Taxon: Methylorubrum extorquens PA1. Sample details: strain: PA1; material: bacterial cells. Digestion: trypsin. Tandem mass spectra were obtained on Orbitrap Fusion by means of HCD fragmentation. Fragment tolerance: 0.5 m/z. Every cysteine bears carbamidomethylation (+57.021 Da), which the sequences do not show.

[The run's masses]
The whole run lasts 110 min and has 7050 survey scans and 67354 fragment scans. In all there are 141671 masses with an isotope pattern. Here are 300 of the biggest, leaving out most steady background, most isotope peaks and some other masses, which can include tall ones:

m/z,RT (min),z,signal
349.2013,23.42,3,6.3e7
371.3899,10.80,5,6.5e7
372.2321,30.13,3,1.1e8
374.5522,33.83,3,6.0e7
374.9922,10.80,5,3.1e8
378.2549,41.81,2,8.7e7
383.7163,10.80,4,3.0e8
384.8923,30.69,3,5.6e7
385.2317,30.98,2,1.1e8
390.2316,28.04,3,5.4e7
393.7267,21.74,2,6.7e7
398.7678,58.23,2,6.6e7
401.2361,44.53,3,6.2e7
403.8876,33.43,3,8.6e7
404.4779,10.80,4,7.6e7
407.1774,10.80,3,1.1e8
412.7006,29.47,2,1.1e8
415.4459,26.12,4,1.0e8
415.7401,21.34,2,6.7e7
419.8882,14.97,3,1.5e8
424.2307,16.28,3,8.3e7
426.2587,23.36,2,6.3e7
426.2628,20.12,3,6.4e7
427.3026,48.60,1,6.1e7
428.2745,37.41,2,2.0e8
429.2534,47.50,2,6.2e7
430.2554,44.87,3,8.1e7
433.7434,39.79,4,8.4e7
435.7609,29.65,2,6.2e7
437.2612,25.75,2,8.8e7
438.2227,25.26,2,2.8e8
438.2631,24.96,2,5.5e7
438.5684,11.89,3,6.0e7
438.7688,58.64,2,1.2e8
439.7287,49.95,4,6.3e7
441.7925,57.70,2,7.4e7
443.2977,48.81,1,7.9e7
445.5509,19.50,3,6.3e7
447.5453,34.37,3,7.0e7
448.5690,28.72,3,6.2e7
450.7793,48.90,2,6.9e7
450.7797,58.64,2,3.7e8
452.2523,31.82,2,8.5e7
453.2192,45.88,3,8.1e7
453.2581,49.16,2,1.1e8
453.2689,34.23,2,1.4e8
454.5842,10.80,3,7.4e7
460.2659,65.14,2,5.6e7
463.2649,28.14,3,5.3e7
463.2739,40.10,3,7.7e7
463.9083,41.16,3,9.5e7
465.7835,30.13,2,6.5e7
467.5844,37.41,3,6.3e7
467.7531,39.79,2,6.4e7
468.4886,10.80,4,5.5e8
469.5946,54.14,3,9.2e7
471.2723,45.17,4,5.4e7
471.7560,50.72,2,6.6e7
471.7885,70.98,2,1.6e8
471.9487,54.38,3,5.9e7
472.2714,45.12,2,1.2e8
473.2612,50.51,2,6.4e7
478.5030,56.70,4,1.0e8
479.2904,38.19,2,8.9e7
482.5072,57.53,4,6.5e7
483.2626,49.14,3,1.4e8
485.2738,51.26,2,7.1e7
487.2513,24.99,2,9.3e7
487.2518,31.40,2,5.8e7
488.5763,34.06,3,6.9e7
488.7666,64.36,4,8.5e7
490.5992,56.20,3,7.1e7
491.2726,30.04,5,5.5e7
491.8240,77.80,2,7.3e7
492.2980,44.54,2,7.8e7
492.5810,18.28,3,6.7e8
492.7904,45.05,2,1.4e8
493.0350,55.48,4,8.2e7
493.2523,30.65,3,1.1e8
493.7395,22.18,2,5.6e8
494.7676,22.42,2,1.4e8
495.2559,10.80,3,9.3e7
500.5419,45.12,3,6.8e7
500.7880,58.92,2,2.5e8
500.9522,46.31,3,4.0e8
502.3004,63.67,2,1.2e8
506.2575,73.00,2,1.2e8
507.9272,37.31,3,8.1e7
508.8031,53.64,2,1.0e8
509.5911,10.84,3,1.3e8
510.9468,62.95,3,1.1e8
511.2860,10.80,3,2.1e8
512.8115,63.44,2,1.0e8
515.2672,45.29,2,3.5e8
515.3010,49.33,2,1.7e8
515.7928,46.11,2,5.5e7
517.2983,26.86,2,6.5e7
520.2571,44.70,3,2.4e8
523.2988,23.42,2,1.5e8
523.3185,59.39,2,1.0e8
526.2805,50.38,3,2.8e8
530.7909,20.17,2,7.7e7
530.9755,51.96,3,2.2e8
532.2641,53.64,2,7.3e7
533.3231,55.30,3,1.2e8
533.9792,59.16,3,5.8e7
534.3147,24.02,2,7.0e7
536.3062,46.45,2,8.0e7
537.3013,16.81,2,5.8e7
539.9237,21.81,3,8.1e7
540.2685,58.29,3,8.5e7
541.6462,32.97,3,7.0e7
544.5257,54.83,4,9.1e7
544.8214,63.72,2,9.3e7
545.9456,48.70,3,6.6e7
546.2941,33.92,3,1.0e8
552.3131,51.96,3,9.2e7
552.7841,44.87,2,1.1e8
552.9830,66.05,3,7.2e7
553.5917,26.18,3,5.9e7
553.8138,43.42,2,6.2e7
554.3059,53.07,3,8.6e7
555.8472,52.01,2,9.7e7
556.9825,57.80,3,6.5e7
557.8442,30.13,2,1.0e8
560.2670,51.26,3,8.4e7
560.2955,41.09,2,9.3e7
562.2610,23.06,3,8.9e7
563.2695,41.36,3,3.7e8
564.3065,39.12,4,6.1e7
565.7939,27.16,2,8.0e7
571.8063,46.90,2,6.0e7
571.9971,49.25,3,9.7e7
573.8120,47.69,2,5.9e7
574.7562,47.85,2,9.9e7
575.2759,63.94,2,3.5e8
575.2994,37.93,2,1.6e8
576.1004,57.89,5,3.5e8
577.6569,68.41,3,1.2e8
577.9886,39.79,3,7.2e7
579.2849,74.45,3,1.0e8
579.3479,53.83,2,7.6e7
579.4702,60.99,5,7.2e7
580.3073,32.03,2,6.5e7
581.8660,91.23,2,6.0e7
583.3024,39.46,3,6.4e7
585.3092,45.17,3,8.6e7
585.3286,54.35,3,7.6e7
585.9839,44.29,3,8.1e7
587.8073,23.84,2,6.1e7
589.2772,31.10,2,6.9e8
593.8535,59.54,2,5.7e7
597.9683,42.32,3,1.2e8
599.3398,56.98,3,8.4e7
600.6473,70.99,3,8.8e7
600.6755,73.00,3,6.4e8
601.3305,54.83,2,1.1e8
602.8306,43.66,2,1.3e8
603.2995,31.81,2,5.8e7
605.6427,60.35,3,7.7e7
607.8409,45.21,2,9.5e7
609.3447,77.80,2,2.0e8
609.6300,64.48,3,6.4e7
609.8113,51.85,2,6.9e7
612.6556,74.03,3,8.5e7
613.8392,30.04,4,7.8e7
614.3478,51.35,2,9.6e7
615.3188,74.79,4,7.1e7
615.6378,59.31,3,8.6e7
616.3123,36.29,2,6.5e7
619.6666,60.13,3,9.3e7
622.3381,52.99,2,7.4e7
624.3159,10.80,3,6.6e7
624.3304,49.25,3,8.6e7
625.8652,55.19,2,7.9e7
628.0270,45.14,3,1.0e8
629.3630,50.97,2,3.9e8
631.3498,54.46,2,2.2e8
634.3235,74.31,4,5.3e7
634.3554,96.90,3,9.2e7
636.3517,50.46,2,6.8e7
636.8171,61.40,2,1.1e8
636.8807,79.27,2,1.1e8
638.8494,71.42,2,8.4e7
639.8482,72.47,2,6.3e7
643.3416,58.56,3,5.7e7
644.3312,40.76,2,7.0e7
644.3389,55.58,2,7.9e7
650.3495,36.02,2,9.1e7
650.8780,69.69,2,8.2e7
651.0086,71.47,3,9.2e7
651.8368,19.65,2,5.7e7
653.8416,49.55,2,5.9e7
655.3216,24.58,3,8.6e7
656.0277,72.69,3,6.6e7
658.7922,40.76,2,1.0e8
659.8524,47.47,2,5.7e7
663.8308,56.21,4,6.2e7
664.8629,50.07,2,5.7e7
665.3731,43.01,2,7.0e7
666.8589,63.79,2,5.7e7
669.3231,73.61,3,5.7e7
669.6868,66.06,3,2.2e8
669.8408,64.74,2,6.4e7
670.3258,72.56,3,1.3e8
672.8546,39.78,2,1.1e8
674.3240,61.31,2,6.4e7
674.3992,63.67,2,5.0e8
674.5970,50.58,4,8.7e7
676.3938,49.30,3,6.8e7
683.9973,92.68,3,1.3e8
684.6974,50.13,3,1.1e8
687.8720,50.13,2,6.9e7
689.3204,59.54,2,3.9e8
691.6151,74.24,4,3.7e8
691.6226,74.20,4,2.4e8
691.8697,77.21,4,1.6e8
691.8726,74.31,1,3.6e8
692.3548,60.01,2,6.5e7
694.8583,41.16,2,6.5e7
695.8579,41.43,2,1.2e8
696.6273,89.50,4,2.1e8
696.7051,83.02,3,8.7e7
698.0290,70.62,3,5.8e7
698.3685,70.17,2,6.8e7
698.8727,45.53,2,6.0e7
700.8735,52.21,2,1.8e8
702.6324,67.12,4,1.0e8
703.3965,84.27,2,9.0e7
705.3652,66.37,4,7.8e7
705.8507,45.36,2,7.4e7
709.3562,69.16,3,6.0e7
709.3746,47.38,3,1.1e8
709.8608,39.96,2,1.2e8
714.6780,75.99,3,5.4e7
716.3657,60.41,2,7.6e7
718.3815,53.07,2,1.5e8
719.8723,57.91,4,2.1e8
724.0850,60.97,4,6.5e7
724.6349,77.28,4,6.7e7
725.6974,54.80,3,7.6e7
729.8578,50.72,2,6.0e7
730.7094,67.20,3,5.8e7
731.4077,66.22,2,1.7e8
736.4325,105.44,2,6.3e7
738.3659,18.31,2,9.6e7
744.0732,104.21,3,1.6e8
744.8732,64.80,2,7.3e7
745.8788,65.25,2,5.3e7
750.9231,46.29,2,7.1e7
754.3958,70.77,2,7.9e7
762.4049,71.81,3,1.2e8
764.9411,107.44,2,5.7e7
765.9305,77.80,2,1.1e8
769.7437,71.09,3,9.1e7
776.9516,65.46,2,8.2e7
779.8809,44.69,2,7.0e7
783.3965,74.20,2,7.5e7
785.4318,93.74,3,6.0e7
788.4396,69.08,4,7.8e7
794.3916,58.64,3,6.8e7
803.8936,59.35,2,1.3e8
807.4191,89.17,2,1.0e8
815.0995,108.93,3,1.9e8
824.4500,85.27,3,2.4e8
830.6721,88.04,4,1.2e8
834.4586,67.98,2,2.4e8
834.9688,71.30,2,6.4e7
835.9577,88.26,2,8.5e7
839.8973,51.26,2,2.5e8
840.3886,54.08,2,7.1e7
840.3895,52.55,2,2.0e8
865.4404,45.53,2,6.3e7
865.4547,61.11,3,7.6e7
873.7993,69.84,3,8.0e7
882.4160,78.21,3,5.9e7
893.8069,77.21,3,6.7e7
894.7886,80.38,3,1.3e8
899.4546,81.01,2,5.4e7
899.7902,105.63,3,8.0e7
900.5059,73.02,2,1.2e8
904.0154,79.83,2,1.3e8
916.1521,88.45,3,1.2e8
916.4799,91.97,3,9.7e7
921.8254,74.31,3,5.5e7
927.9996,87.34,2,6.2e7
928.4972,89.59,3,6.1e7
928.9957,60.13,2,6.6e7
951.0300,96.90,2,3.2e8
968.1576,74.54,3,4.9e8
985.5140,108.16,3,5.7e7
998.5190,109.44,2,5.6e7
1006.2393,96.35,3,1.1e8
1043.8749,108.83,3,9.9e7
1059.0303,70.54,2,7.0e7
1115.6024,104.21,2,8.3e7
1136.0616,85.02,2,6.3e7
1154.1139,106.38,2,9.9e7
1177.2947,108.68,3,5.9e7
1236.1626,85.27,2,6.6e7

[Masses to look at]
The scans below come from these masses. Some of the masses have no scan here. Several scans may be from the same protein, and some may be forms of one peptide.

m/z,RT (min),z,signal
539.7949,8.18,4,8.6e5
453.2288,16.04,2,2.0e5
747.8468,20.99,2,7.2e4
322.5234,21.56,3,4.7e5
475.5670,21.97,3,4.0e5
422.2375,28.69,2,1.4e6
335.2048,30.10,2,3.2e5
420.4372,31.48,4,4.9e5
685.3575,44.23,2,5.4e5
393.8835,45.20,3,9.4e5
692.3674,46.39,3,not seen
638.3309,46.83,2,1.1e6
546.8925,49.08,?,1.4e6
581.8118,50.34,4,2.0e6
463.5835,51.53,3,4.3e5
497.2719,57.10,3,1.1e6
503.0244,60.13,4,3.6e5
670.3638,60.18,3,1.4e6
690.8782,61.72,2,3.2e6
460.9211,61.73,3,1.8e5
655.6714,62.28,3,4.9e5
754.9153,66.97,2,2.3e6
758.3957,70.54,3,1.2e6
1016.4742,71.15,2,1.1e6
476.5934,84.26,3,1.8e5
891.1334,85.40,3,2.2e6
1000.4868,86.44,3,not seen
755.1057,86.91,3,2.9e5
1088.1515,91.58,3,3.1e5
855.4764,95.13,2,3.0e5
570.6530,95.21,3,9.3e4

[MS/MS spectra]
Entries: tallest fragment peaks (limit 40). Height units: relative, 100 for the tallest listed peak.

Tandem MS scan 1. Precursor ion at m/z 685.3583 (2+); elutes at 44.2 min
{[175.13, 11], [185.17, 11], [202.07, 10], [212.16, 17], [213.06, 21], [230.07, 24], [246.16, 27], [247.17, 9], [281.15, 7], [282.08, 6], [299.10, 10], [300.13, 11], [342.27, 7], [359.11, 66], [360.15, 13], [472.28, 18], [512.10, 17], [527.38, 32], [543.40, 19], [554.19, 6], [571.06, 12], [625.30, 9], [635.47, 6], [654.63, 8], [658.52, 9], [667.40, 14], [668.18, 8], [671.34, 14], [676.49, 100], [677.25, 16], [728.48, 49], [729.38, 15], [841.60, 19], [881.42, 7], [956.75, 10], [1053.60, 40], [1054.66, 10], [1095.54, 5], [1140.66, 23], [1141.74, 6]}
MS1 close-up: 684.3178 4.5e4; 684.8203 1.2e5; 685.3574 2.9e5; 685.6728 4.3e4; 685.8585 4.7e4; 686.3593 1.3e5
Fragment ions: y1 at 175.13 | y3 at 359.11 | y4 at 472.28 | y5 at 543.40 | y6 at 671.34 | y7 at 728.48 | y8 at 841.60 | y9 at 956.75 | y10 at 1053.60 | y10++ at 527.38 | y11 at 1140.66 | y11++ at 571.06 | b2 at 230.07 | y3-NH3 at 342.27 | b2-H2O at 212.16 | b2-NH3 at 213.06 | b3-H2O at 299.10 | b3-NH3 at 300.13 | b5-NH3 at 512.10 | b6-NH3 at 625.30 | b9-NH3 at 881.42 | a2 at 202.07 | prec-H2O++ at 676.49 | y3 isotope at 360.15 | y7 isotope at 729.38 | y10 isotope at 1054.66 | y11 isotope at 1141.74
Candidate: QTSPDLGQALPSR
ID confidence: almost certain, 99%
Protein: Phosphopantetheine-binding protein (KEC54_21205, A0AAX3WDH5, Methylorubrum extorquens)

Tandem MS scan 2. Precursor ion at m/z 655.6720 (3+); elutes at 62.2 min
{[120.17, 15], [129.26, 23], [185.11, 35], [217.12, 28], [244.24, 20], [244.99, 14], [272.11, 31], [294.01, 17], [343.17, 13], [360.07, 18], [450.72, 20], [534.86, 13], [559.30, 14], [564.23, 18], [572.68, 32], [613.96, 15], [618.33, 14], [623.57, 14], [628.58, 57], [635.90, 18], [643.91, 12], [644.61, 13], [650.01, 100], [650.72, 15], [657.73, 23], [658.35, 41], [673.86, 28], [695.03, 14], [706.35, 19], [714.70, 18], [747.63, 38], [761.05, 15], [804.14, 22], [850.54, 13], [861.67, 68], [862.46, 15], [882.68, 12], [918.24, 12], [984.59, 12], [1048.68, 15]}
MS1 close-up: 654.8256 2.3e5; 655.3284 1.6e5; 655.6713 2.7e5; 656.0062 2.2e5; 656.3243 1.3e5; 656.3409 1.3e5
Fragment ions: -
Candidate: unidentified

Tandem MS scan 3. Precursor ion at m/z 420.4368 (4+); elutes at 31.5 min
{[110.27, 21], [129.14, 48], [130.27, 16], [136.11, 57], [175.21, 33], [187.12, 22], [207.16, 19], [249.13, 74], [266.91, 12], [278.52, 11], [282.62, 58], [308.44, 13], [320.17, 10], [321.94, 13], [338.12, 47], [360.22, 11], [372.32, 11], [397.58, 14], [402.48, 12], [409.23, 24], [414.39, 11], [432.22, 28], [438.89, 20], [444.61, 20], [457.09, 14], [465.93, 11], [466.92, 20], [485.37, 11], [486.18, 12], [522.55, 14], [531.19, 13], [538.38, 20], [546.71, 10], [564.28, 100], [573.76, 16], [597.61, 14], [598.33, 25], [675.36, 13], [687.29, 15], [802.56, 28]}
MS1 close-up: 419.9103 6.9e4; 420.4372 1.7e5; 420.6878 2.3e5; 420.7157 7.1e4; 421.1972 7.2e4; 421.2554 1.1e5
Fragment ions: y1 at 175.21 | y3 at 409.23 | y4 at 538.38 | y5 at 675.36 | y5++ at 338.12 | b4 at 485.37 | b6 at 687.29 | a3 at 320.17 | Imm-H at 110.27 | Imm-Y at 136.11
Candidate: LAYHSDAMDHESFR
ID confidence: almost certain, 99%
Protein: Phosphopantetheine-binding protein (KEC54_21205, A0AAX3WDH5, Methylorubrum extorquens)

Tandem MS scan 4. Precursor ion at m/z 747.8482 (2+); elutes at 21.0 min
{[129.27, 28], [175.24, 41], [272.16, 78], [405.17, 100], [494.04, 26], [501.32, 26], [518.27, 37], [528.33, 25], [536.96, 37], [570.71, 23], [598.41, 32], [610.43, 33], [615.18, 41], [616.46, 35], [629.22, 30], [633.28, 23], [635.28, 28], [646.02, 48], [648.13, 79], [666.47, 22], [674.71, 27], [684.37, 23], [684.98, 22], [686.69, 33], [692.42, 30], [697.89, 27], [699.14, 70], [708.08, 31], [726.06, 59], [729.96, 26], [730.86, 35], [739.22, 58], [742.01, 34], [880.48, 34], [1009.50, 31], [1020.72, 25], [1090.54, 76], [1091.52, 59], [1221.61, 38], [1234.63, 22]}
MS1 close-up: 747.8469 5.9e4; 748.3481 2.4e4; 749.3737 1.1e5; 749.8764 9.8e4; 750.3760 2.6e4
Fragment ions: y1 at 175.24 | y3 at 405.17 | y6 at 692.42 | y8 at 880.48 | y9 at 1009.50 | y11++ at 648.13 | b10 at 1090.54 | b11 at 1221.61 | prec-H2O++ at 739.22 | b10 isotope at 1091.52
Candidate: AEREETSATDMVR
ID confidence: almost certain, 99%
Protein: Penicillin-insensitive murein endopeptidase (mepA, A0AAX3WAX9, Methylorubrum extorquens)

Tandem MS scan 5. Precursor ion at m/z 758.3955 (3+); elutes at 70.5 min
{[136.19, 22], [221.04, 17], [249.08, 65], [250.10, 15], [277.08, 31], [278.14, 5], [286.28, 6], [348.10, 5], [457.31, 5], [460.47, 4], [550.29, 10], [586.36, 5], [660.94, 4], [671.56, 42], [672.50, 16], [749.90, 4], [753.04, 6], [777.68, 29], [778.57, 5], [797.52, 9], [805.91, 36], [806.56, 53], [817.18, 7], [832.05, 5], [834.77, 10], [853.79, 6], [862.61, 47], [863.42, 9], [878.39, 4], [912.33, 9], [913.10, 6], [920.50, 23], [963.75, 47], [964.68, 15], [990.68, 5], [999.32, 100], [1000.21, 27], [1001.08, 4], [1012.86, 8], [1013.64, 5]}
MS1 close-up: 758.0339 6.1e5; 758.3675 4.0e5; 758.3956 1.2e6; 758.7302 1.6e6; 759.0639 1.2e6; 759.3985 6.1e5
Fragment ions: y11++ at 586.36 | y13++ at 671.56 | y15++ at 777.68 | y16++ at 805.91 | y17++ at 862.61 | y19++ at 963.75 | y20++ at 999.32 | b2 at 277.08 | b3 at 348.10 | b5 at 550.29 | b8 at 817.18 | a2 at 249.08 | Imm-Y at 136.19
Candidate: YLASDLGPDGIRVNALSAGPMR
ID confidence: highly likely, 90%
Protein: Enoyl-[acyl-carrier-protein] reductase [NADH] (fabI, A0A1S1PBD6, Methylorubrum extorquens)

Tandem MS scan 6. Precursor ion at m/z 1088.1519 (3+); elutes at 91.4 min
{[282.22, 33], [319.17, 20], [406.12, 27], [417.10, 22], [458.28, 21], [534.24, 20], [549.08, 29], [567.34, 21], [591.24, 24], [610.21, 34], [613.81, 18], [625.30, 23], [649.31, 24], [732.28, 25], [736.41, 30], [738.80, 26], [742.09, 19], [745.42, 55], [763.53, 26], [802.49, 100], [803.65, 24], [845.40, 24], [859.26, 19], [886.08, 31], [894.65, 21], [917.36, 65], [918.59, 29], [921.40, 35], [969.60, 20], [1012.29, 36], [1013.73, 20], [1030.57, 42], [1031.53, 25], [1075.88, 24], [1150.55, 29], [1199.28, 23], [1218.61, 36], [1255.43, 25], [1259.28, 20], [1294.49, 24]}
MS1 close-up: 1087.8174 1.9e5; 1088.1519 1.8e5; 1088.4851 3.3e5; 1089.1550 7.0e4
Fragment ions: -
Candidate: not identified

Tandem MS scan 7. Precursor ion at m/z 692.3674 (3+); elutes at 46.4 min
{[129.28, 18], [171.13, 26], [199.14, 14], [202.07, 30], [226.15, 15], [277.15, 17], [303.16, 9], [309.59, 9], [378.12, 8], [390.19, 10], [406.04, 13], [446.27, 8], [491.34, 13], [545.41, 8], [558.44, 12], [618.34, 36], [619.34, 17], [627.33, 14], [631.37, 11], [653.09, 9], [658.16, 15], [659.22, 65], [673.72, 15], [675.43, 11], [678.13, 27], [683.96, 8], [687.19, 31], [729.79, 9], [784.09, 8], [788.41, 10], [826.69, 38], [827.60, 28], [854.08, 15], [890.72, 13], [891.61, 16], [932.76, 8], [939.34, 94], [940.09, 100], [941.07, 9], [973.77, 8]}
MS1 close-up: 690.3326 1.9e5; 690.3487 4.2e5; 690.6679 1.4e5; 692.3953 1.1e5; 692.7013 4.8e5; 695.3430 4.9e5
Fragment ions: y3 at 406.04 | y5 at 618.34 | y5++ at 309.59 | y7 at 788.41 | y15++ at 826.69 | y16++ at 890.72 | y17++ at 939.34 | b2 at 199.14 | b14++ at 729.79 | a2 at 171.13 | y5 isotope at 619.34
Candidate: TPPKPRPPMTLAGLPDACR
ID confidence: highly likely, 90%
Protein: Penicillin-insensitive murein endopeptidase (mepA, A0AAX3WAX9, Methylorubrum extorquens)

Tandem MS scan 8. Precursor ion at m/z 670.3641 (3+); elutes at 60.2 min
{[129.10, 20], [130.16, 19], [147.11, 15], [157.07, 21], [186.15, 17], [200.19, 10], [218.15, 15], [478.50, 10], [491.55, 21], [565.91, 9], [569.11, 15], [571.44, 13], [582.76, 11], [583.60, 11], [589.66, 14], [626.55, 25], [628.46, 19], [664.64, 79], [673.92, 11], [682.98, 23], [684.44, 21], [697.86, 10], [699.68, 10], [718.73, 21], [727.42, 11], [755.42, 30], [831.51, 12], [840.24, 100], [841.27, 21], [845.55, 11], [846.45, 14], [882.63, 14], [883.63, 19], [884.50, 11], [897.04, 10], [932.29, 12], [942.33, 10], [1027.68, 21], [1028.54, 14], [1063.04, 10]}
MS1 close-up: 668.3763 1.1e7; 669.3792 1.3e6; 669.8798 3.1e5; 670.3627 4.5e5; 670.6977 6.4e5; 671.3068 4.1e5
Fragment ions: y1 at 147.11 | y2 at 218.15 | y8 at 845.55 | b5 at 571.44 | b6 at 628.46 | b7 at 727.42 | b10 at 1027.68 | b11++ at 582.76 | b12++ at 626.55 | b14++ at 718.73 | b16++ at 840.24 | b18++ at 932.29 | y2-H2O at 200.19 | b13-H2O++ at 673.92 | a2 at 186.15 | a1 or y1-H2O at 129.10 | prec-H2O+++ at 664.64 | b10 isotope at 1028.54
Candidate: RGLIMGVANDHSIAWGIAK
ID confidence: almost certain, 99%
Protein: Enoyl-[acyl-carrier-protein] reductase [NADH] (fabI, A0A1S1PBD6, Methylorubrum extorquens)

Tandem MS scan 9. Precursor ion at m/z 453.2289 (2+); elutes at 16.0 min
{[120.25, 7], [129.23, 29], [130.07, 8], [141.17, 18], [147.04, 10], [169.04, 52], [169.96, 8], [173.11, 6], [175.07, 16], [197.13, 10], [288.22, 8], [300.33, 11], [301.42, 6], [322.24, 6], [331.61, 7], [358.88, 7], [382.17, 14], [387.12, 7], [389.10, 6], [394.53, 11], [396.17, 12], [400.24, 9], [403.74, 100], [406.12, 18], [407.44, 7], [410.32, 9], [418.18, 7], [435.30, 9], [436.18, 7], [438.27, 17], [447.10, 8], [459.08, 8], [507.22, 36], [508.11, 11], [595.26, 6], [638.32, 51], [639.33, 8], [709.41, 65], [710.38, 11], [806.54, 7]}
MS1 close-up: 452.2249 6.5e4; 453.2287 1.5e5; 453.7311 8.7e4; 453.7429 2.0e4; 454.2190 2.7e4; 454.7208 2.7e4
Fragment ions: y1 at 175.07 | y4 at 406.12 | y5 at 507.22 | y6 at 638.32 | y7 at 709.41 | y8++ at 403.74 | b2 at 197.13 | y4-NH3 at 389.10 | a2 at 169.04 | y5 isotope at 508.11 | y6 isotope at 639.33 | y7 isotope at 710.38
Candidate: VPAMTSSGR
ID confidence: almost certain, 99%
Protein: DnaJ domain-containing protein (KEC54_24030, A0A2N9AKA5, Methylorubrum extorquens)

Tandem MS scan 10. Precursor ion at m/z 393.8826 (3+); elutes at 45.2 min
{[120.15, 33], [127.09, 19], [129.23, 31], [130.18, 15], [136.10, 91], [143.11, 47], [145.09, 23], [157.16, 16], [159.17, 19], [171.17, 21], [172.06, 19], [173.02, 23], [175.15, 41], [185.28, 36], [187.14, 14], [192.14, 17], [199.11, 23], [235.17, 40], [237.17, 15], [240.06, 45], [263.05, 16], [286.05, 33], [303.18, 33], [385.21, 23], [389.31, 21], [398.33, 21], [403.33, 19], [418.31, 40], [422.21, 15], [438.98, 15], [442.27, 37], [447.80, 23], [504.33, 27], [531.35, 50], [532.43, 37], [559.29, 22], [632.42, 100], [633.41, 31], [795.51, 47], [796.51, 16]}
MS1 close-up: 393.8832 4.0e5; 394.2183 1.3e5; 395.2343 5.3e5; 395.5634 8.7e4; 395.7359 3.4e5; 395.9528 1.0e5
Fragment ions: -
Candidate: unknown

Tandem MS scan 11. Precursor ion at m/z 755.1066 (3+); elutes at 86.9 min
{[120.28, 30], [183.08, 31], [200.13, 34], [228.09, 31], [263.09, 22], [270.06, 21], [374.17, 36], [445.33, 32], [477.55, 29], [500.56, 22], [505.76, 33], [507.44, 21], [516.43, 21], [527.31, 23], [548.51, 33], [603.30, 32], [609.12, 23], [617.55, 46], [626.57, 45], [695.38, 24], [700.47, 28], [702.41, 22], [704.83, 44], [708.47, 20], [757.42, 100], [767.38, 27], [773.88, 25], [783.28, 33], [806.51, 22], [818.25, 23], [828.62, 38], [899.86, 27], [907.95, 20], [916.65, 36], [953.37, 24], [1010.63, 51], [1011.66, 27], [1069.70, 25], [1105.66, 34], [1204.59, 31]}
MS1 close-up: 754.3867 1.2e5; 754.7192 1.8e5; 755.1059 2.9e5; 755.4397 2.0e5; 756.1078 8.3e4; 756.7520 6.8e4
Fragment ions: y4 at 374.17 | y5 at 445.33 | y6 at 516.43 | y8 at 700.47 | y9 at 757.42 | y10 at 828.62 | y13 at 1069.70 | b11 at 953.37 | b11++ at 477.55 | b12 at 1010.63 | b12++ at 505.76 | b15++ at 626.57 | b20++ at 818.25 | y2-H2O at 228.09 | b15-H2O++ at 617.55 | b19-H2O++ or b19-NH3++ at 773.88 | b12 isotope at 1011.66
Candidate: RGIGTGAAVGLGIAGLAAGAIAAGAAR
ID confidence: almost certain, 99%
Protein: Transmembrane protein (BK022_02320, A0A1S1P9T5, Methylorubrum extorquens)

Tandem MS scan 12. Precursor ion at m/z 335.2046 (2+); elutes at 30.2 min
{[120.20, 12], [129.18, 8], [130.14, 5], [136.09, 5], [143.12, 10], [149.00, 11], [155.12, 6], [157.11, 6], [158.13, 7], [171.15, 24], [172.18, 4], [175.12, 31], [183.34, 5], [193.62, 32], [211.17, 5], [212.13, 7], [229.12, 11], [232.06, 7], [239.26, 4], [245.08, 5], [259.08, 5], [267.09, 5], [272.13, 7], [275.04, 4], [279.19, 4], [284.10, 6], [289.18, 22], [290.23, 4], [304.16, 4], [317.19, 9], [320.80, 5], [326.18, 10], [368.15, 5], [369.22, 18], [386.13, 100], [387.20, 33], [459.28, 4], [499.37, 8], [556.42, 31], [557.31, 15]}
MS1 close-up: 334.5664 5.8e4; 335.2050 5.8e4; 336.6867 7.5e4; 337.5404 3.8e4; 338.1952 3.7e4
Fragment ions: y1 at 175.12 | y2 at 232.06 | y3 at 289.18 | y4 at 386.13 | y4++ at 193.62 | y5 at 499.37 | y6 at 556.42 | b2 at 171.15 | b3 at 284.10 | y1-H2O at 157.11 | y1-NH3 at 158.13 | y3-NH3 at 272.13 | y4-NH3 at 369.22 | a2 at 143.12 | prec-H2O++ at 326.18 | y4 isotope at 387.20 | y6 isotope at 557.31
Candidate: IGLPGGR
ID confidence: almost certain, 98%
Protein: DnaJ domain-containing protein (KEC54_24030, A0A2N9AKA5, Methylorubrum extorquens)

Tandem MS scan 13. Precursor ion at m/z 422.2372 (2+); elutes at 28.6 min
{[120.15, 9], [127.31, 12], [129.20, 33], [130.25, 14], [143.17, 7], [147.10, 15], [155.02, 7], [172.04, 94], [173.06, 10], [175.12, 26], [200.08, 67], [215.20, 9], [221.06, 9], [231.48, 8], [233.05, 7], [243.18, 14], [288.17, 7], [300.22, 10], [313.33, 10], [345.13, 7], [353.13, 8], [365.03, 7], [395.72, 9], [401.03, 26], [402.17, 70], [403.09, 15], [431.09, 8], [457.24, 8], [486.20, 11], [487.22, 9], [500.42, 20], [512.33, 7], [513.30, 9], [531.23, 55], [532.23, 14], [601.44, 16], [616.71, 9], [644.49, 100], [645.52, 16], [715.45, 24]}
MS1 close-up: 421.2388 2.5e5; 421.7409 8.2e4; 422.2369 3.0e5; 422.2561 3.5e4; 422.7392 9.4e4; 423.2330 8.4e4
Fragment ions: y1 at 175.12 | y2 at 288.17 | y5 at 644.49 | y6 at 715.45 | b2 at 200.08 | y4-H2O at 512.33 | y4-NH3 at 513.30 | a2 at 172.04 | y5 isotope at 645.52
Candidate: QANEILR
ID confidence: more likely than not, 80%
Protein: Transposase (BK022_01510, A0A1S1PC82, Methylorubrum extorquens), if the peptide is right

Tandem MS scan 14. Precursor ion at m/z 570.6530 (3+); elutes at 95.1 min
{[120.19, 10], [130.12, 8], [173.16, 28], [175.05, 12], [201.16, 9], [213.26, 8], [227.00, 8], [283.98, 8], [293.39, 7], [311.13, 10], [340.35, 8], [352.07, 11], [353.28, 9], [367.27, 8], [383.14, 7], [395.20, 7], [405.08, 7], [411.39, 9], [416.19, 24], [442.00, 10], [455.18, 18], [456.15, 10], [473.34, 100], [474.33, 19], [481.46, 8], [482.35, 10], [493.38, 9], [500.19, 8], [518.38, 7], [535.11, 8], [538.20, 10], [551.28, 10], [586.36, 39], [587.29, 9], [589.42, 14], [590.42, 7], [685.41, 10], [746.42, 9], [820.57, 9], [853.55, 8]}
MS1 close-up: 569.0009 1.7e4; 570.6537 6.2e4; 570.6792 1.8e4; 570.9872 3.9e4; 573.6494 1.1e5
Fragment ions: y1 at 175.05 | y4 at 416.19 | y5 at 473.34 | y6 at 586.36 | y7 at 685.41 | b2 at 173.16 | b5 at 500.19 | y5-H2O at 455.18 | y9-H2O at 853.55 | b5-H2O at 482.35 | b8-H2O++ at 411.39 | y5 isotope at 474.33 | y6 isotope at 587.29
Candidate: ATVDLPLEDAVLGGALR
ID confidence: highly likely, 90%
Protein: DnaJ domain-containing protein (KEC54_24030, A0A2N9AKA5, Methylorubrum extorquens)

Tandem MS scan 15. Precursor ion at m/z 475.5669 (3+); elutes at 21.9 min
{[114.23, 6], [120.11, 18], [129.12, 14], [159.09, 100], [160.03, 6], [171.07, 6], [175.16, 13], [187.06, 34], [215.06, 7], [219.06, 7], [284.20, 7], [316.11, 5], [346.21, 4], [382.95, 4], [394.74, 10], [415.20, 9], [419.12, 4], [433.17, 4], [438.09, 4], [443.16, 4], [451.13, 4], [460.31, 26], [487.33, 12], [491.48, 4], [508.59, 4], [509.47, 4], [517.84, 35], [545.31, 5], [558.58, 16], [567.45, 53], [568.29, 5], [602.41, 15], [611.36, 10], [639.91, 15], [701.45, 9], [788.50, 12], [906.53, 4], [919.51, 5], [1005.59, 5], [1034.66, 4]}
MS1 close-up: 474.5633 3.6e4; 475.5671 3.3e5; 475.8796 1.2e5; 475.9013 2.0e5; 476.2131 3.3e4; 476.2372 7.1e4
Fragment ions: -
Candidate: no reliable match

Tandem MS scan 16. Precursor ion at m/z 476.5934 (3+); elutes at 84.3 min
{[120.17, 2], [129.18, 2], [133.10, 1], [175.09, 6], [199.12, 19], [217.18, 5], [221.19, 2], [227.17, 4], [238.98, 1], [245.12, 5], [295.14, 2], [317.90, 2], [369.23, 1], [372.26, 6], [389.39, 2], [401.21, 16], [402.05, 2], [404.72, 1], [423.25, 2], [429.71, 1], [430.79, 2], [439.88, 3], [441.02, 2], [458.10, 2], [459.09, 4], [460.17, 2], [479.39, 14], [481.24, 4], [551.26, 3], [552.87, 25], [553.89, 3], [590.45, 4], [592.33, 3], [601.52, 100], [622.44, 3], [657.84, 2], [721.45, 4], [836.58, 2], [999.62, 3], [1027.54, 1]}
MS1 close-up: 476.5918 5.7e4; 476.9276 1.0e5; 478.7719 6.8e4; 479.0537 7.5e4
Fragment ions: y1 at 175.09 | y4 at 439.88 | y11++ at 601.52
Candidate: QPRDGALLHGAHR
ID confidence: about even, 45%
Protein: Transposase (KEC54_21575, A0AAX3WMV1, Methylorubrum extorquens), if the peptide is right

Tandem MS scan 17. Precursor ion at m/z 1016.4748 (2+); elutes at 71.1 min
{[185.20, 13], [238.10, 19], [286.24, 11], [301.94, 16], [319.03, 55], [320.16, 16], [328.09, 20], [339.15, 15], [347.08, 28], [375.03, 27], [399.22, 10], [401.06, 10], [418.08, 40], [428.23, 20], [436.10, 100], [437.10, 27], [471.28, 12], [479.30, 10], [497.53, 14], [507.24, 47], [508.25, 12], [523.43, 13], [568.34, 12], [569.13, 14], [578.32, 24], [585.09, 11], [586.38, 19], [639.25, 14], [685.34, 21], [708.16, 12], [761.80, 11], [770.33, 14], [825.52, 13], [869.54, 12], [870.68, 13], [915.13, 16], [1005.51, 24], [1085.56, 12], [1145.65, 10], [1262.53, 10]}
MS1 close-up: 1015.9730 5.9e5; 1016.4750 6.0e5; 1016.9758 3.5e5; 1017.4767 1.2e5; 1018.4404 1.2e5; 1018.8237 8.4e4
Fragment ions: -
Candidate: no peptide assigned

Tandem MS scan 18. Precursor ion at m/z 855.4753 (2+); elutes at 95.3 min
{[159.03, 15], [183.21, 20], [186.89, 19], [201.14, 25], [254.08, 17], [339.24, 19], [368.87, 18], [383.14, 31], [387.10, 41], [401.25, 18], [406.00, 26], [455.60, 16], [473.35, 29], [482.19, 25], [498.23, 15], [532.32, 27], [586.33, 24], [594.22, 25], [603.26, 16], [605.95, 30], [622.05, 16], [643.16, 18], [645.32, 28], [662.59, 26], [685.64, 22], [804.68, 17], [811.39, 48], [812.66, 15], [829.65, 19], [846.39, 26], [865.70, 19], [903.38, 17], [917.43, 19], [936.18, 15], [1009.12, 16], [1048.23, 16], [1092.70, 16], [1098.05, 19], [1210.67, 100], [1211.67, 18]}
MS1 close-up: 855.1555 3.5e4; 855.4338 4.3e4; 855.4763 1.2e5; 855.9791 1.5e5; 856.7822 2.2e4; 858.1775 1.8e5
Same neutral mass as scan 14, at another charge and at about the same time. Recurring here: scan 14's y5, y6 and y7.
Fragment ions: y5 at 473.35 | y6 at 586.33 | y7 at 685.64 | y12 at 1210.67 | y12++ at 605.95 | y13++ at 662.59 | b4 at 387.10 | b3-H2O at 254.08 | b5-H2O at 482.19 | a8 or y16-H2O++ at 811.39 | prec-H2O++ at 846.39 | y12 isotope at 1211.67
Candidate: ATVDLPLEDAVLGGALR
ID confidence: highly likely, 90%
Protein: DnaJ domain-containing protein (KEC54_24030, A0A2N9AKA5, Methylorubrum extorquens)

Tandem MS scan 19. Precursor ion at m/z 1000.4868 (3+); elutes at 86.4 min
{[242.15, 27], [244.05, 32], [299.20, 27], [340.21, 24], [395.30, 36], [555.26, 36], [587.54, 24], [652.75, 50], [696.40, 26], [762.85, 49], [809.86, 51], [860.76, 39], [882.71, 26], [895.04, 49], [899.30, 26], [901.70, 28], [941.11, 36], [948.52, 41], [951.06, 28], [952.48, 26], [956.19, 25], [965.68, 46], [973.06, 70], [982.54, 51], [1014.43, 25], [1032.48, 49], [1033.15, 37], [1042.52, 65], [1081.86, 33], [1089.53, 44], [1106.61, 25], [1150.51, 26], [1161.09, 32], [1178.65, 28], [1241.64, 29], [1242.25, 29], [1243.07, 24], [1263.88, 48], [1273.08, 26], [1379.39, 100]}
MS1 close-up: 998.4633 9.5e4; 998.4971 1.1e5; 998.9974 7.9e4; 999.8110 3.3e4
Fragment ions: -
Candidate: no peptide assigned

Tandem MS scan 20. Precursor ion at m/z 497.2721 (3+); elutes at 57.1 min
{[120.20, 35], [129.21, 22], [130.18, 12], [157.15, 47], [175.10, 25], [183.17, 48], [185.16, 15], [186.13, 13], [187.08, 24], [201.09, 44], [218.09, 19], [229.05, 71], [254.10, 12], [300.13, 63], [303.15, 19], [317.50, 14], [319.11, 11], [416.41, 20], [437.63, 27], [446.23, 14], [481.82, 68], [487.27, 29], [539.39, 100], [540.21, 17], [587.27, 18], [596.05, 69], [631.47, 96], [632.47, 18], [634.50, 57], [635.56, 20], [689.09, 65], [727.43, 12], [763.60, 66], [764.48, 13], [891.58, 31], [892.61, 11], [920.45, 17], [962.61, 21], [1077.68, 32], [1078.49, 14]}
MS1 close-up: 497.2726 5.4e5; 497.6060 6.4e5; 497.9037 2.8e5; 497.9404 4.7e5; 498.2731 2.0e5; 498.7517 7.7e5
Fragment ions: y1 at 175.10 | y2 at 303.15 | y3 at 416.41 | y4 at 487.27 | y5 at 634.50 | y6 at 763.60 | y7 at 891.58 | y7++ at 446.23 | y8 at 962.61 | y8++ at 481.82 | y9 at 1077.68 | y9++ at 539.39 | y10++ at 596.05 | y11++ at 631.47 | y12++ at 689.09 | b2 at 229.05 | b7 at 727.43 | y1-H2O at 157.15 | a2 at 201.09 | b3 or b6++ at 300.13 | Imm-F at 120.20 | y5 isotope at 635.56 | y6 isotope at 764.48 | y7 isotope at 892.61 | y9 isotope at 1078.49
Candidate: LDALDAQEFAIKR
ID confidence: almost certain, 99%
Protein: Phosphopantetheine-binding protein (KEC54_21205, A0AAX3WDH5, Methylorubrum extorquens)

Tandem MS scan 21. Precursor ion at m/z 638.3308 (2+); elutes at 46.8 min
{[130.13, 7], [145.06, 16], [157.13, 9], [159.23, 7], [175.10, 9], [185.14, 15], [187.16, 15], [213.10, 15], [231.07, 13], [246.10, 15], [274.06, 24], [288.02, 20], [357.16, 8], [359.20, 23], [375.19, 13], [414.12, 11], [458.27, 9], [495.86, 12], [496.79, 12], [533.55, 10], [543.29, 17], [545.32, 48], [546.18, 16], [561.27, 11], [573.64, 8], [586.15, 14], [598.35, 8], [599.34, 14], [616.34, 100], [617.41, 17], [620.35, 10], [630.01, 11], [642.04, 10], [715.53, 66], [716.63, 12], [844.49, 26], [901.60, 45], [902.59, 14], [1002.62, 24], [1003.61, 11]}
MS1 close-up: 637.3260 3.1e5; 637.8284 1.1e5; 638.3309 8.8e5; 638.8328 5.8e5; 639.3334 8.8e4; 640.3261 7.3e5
Fragment ions: y1 at 175.10 | y3 at 359.20 | y4 at 458.27 | y5 at 545.32 | y6 at 616.34 | y7 at 715.53 | y8 at 844.49 | y9 at 901.60 | y10 at 1002.62 | b2 at 145.06 | b3 at 274.06 | b4 at 375.19 | b6 at 561.27 | y1-H2O at 157.13 | y6-H2O at 598.35 | y6-NH3 at 599.34 | b4-H2O at 357.16 | b5-H2O at 414.12 | b6-H2O at 543.29 | a3 or y2 at 246.10 | y5 isotope at 546.18 | y6 isotope at 617.41 | y7 isotope at 716.63 | y9 isotope at 902.59 | y10 isotope at 1003.61
Candidate: SGETGEVASVLAR
ID confidence: almost certain, 99%
Protein: Phosphopantetheine-binding protein (KEC54_21205, A0AAX3WDH5, Methylorubrum extorquens)

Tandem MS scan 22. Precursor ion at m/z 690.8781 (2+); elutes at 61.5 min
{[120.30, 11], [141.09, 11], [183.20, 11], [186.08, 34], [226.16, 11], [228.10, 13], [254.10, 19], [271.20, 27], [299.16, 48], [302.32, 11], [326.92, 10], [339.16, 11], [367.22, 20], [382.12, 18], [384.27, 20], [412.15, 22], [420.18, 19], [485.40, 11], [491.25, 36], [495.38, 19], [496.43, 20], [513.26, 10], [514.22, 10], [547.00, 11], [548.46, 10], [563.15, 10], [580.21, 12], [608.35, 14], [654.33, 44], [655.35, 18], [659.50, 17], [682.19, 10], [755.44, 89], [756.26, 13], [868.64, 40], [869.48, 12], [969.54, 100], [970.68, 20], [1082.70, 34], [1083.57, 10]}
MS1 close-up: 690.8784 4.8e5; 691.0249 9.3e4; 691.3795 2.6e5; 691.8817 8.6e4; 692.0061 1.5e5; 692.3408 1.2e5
Fragment ions: y4 at 420.18 | y5 at 491.25 | y6 at 654.33 | y7 at 755.44 | y8 at 868.64 | y9 at 969.54 | y10 at 1082.70 | b3 at 186.08 | b4 at 299.16 | b5 at 412.15 | b6 at 513.26 | b6-H2O at 495.38 | b7-H2O at 608.35 | a4 at 271.20 | a5 at 384.27 | y9++ or a6 at 485.40 | prec-H2O++ at 682.19 | y6 isotope at 655.35 | y7 isotope at 756.26 | y8 isotope at 869.48 | y9 isotope at 970.68 | y10 isotope at 1083.57
Candidate: GGALLTLTYAGSTR
ID confidence: almost certain, 99%
Protein: Enoyl-[acyl-carrier-protein] reductase [NADH] (fabI, A0A1S1PBD6, Methylorubrum extorquens)

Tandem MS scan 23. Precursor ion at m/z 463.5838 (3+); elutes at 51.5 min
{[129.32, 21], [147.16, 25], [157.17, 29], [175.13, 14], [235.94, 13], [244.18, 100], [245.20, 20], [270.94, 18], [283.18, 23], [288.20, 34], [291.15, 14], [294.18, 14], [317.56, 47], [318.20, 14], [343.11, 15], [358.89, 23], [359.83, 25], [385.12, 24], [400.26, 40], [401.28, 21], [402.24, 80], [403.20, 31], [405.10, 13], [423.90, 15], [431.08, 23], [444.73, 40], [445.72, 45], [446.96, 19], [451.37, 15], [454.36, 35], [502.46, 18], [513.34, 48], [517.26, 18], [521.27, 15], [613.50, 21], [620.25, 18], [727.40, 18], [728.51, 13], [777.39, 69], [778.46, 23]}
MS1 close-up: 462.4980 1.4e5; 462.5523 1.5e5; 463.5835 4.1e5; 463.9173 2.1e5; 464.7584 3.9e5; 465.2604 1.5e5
Fragment ions: y1 at 147.16 | y2 at 244.18 | y4 at 400.26 | y5 at 513.34 | y7 at 727.40 | y8++ at 445.72 | b2 at 288.20 | b3 at 402.24 | b6 at 777.39 | b6 isotope at 778.46
Candidate: MRNPYDVLGVPK
ID confidence: almost certain, 99%
Protein: DnaJ domain-containing protein (KEC54_24030, A0A2N9AKA5, Methylorubrum extorquens)

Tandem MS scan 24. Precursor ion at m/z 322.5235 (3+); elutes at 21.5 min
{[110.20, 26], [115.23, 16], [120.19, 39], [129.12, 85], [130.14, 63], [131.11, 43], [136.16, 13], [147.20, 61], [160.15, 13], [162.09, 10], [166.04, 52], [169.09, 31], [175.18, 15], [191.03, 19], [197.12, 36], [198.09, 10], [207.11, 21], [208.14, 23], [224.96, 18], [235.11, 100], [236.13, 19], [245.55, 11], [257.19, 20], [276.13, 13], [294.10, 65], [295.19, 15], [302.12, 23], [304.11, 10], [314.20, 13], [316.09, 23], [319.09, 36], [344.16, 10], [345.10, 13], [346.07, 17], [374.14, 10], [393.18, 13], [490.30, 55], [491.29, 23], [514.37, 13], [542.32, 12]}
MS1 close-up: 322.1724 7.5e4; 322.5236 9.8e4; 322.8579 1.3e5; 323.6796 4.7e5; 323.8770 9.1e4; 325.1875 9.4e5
Fragment ions: y1 at 147.20 | y2 at 294.10 | y3 at 393.18 | y3++ at 197.12 | y4 at 490.30 | y4++ at 245.55 | y5++ at 314.20 | y1-H2O at 129.12 | y2-H2O at 276.13 | Imm-H at 110.20 | Imm-F at 120.19 | y4 isotope at 491.29
Candidate: IQPHPVFK
ID confidence: almost certain, 99%
Protein: DnaJ domain-containing protein (KEC54_24030, A0A2N9AKA5, Methylorubrum extorquens)

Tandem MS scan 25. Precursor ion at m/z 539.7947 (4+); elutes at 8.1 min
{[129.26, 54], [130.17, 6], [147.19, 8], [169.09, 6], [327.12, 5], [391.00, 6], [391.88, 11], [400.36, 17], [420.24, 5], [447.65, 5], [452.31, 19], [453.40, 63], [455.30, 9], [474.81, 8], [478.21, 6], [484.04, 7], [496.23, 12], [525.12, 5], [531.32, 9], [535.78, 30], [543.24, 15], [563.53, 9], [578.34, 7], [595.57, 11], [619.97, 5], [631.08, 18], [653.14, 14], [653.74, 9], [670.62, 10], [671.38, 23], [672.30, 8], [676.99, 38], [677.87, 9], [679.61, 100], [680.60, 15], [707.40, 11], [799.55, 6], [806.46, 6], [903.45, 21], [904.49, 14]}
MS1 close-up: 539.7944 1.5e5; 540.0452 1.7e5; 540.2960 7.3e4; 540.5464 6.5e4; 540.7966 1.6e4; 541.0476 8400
Fragment ions: -
Candidate: unassigned

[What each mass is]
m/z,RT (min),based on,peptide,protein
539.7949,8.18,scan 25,unassigned,-
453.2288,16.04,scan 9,VPAMTSSGR,DnaJ domain-containing protein (A0A2N9AKA5)
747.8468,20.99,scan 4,AEREETSATDMVR,mepA
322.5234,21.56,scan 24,IQPHPVFK,DnaJ domain-containing protein (A0A2N9AKA5)
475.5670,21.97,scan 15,unassigned,-
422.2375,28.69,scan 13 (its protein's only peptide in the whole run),QANEILR (uncertain),"Transposase (A0A1S1PC82), if the peptide is right (rests on one peptide)"
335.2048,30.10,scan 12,IGLPGGR,DnaJ domain-containing protein (A0A2N9AKA5)
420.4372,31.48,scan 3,LAYHSDAMDHESFR,Phosphopantetheine-binding protein (A0AAX3WDH5)
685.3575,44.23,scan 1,QTSPDLGQALPSR,Phosphopantetheine-binding protein (A0AAX3WDH5)
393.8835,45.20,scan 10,unassigned,-
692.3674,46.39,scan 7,TPPKPRPPMTLAGLPDACR,mepA
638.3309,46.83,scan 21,SGETGEVASVLAR,Phosphopantetheine-binding protein (A0AAX3WDH5)
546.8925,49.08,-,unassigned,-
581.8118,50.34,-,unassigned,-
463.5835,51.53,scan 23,MRNPYDVLGVPK,DnaJ domain-containing protein (A0A2N9AKA5)
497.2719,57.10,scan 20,LDALDAQEFAIKR,Phosphopantetheine-binding protein (A0AAX3WDH5)
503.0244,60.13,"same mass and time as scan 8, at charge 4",RGLIMGVANDHSIAWGIAK,fabI
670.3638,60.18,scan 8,RGLIMGVANDHSIAWGIAK,fabI
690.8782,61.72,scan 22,GGALLTLTYAGSTR,fabI
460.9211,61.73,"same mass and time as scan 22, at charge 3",GGALLTLTYAGSTR,fabI
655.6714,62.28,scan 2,unassigned,-
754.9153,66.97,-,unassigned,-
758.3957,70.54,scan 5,YLASDLGPDGIRVNALSAGPMR,fabI
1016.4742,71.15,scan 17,unassigned,-
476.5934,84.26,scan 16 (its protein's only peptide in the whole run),QPRDGALLHGAHR (only a guess),"Transposase (A0AAX3WMV1), if the peptide is right (rests on one peptide)"
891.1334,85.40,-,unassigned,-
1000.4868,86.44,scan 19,unassigned,-
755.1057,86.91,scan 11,RGIGTGAAVGLGIAGLAAGAIAAGAAR,Transmembrane protein (A0A1S1P9T5)
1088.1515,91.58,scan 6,unassigned,-
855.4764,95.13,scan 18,ATVDLPLEDAVLGGALR,DnaJ domain-containing protein (A0A2N9AKA5)
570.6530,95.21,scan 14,ATVDLPLEDAVLGGALR,DnaJ domain-containing protein (A0A2N9AKA5)

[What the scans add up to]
- Scans 1, 3, 20 and 21: 4 peptides of Phosphopantetheine-binding protein (KEC54_21205, A0AAX3WDH5, Methylorubrum extorquens). These scans cover residues 146-159, 382-407 and 418-430 of its 435 residues.
- Scans 4 and 7: 2 peptides of Penicillin-insensitive murein endopeptidase (mepA, A0AAX3WAX9, Methylorubrum extorquens). These scans cover residues 163-175 and 285-303 of its 309 residues.
- Scans 5, 8 and 22: 3 peptides of Enoyl-[acyl-carrier-protein] reductase [NADH] (fabI, A0A1S1PBD6, Methylorubrum extorquens). These scans cover residues 9-27, 140-153 and 174-195 of its 276 residues.
- Scans 9, 12, 14, 18, 23 and 24: 5 peptides of DnaJ domain-containing protein (KEC54_24030, A0A2N9AKA5, Methylorubrum extorquens). These scans cover residues 1-12, 167-173, 213-220, 228-244 and 256-264 of its 314 residues.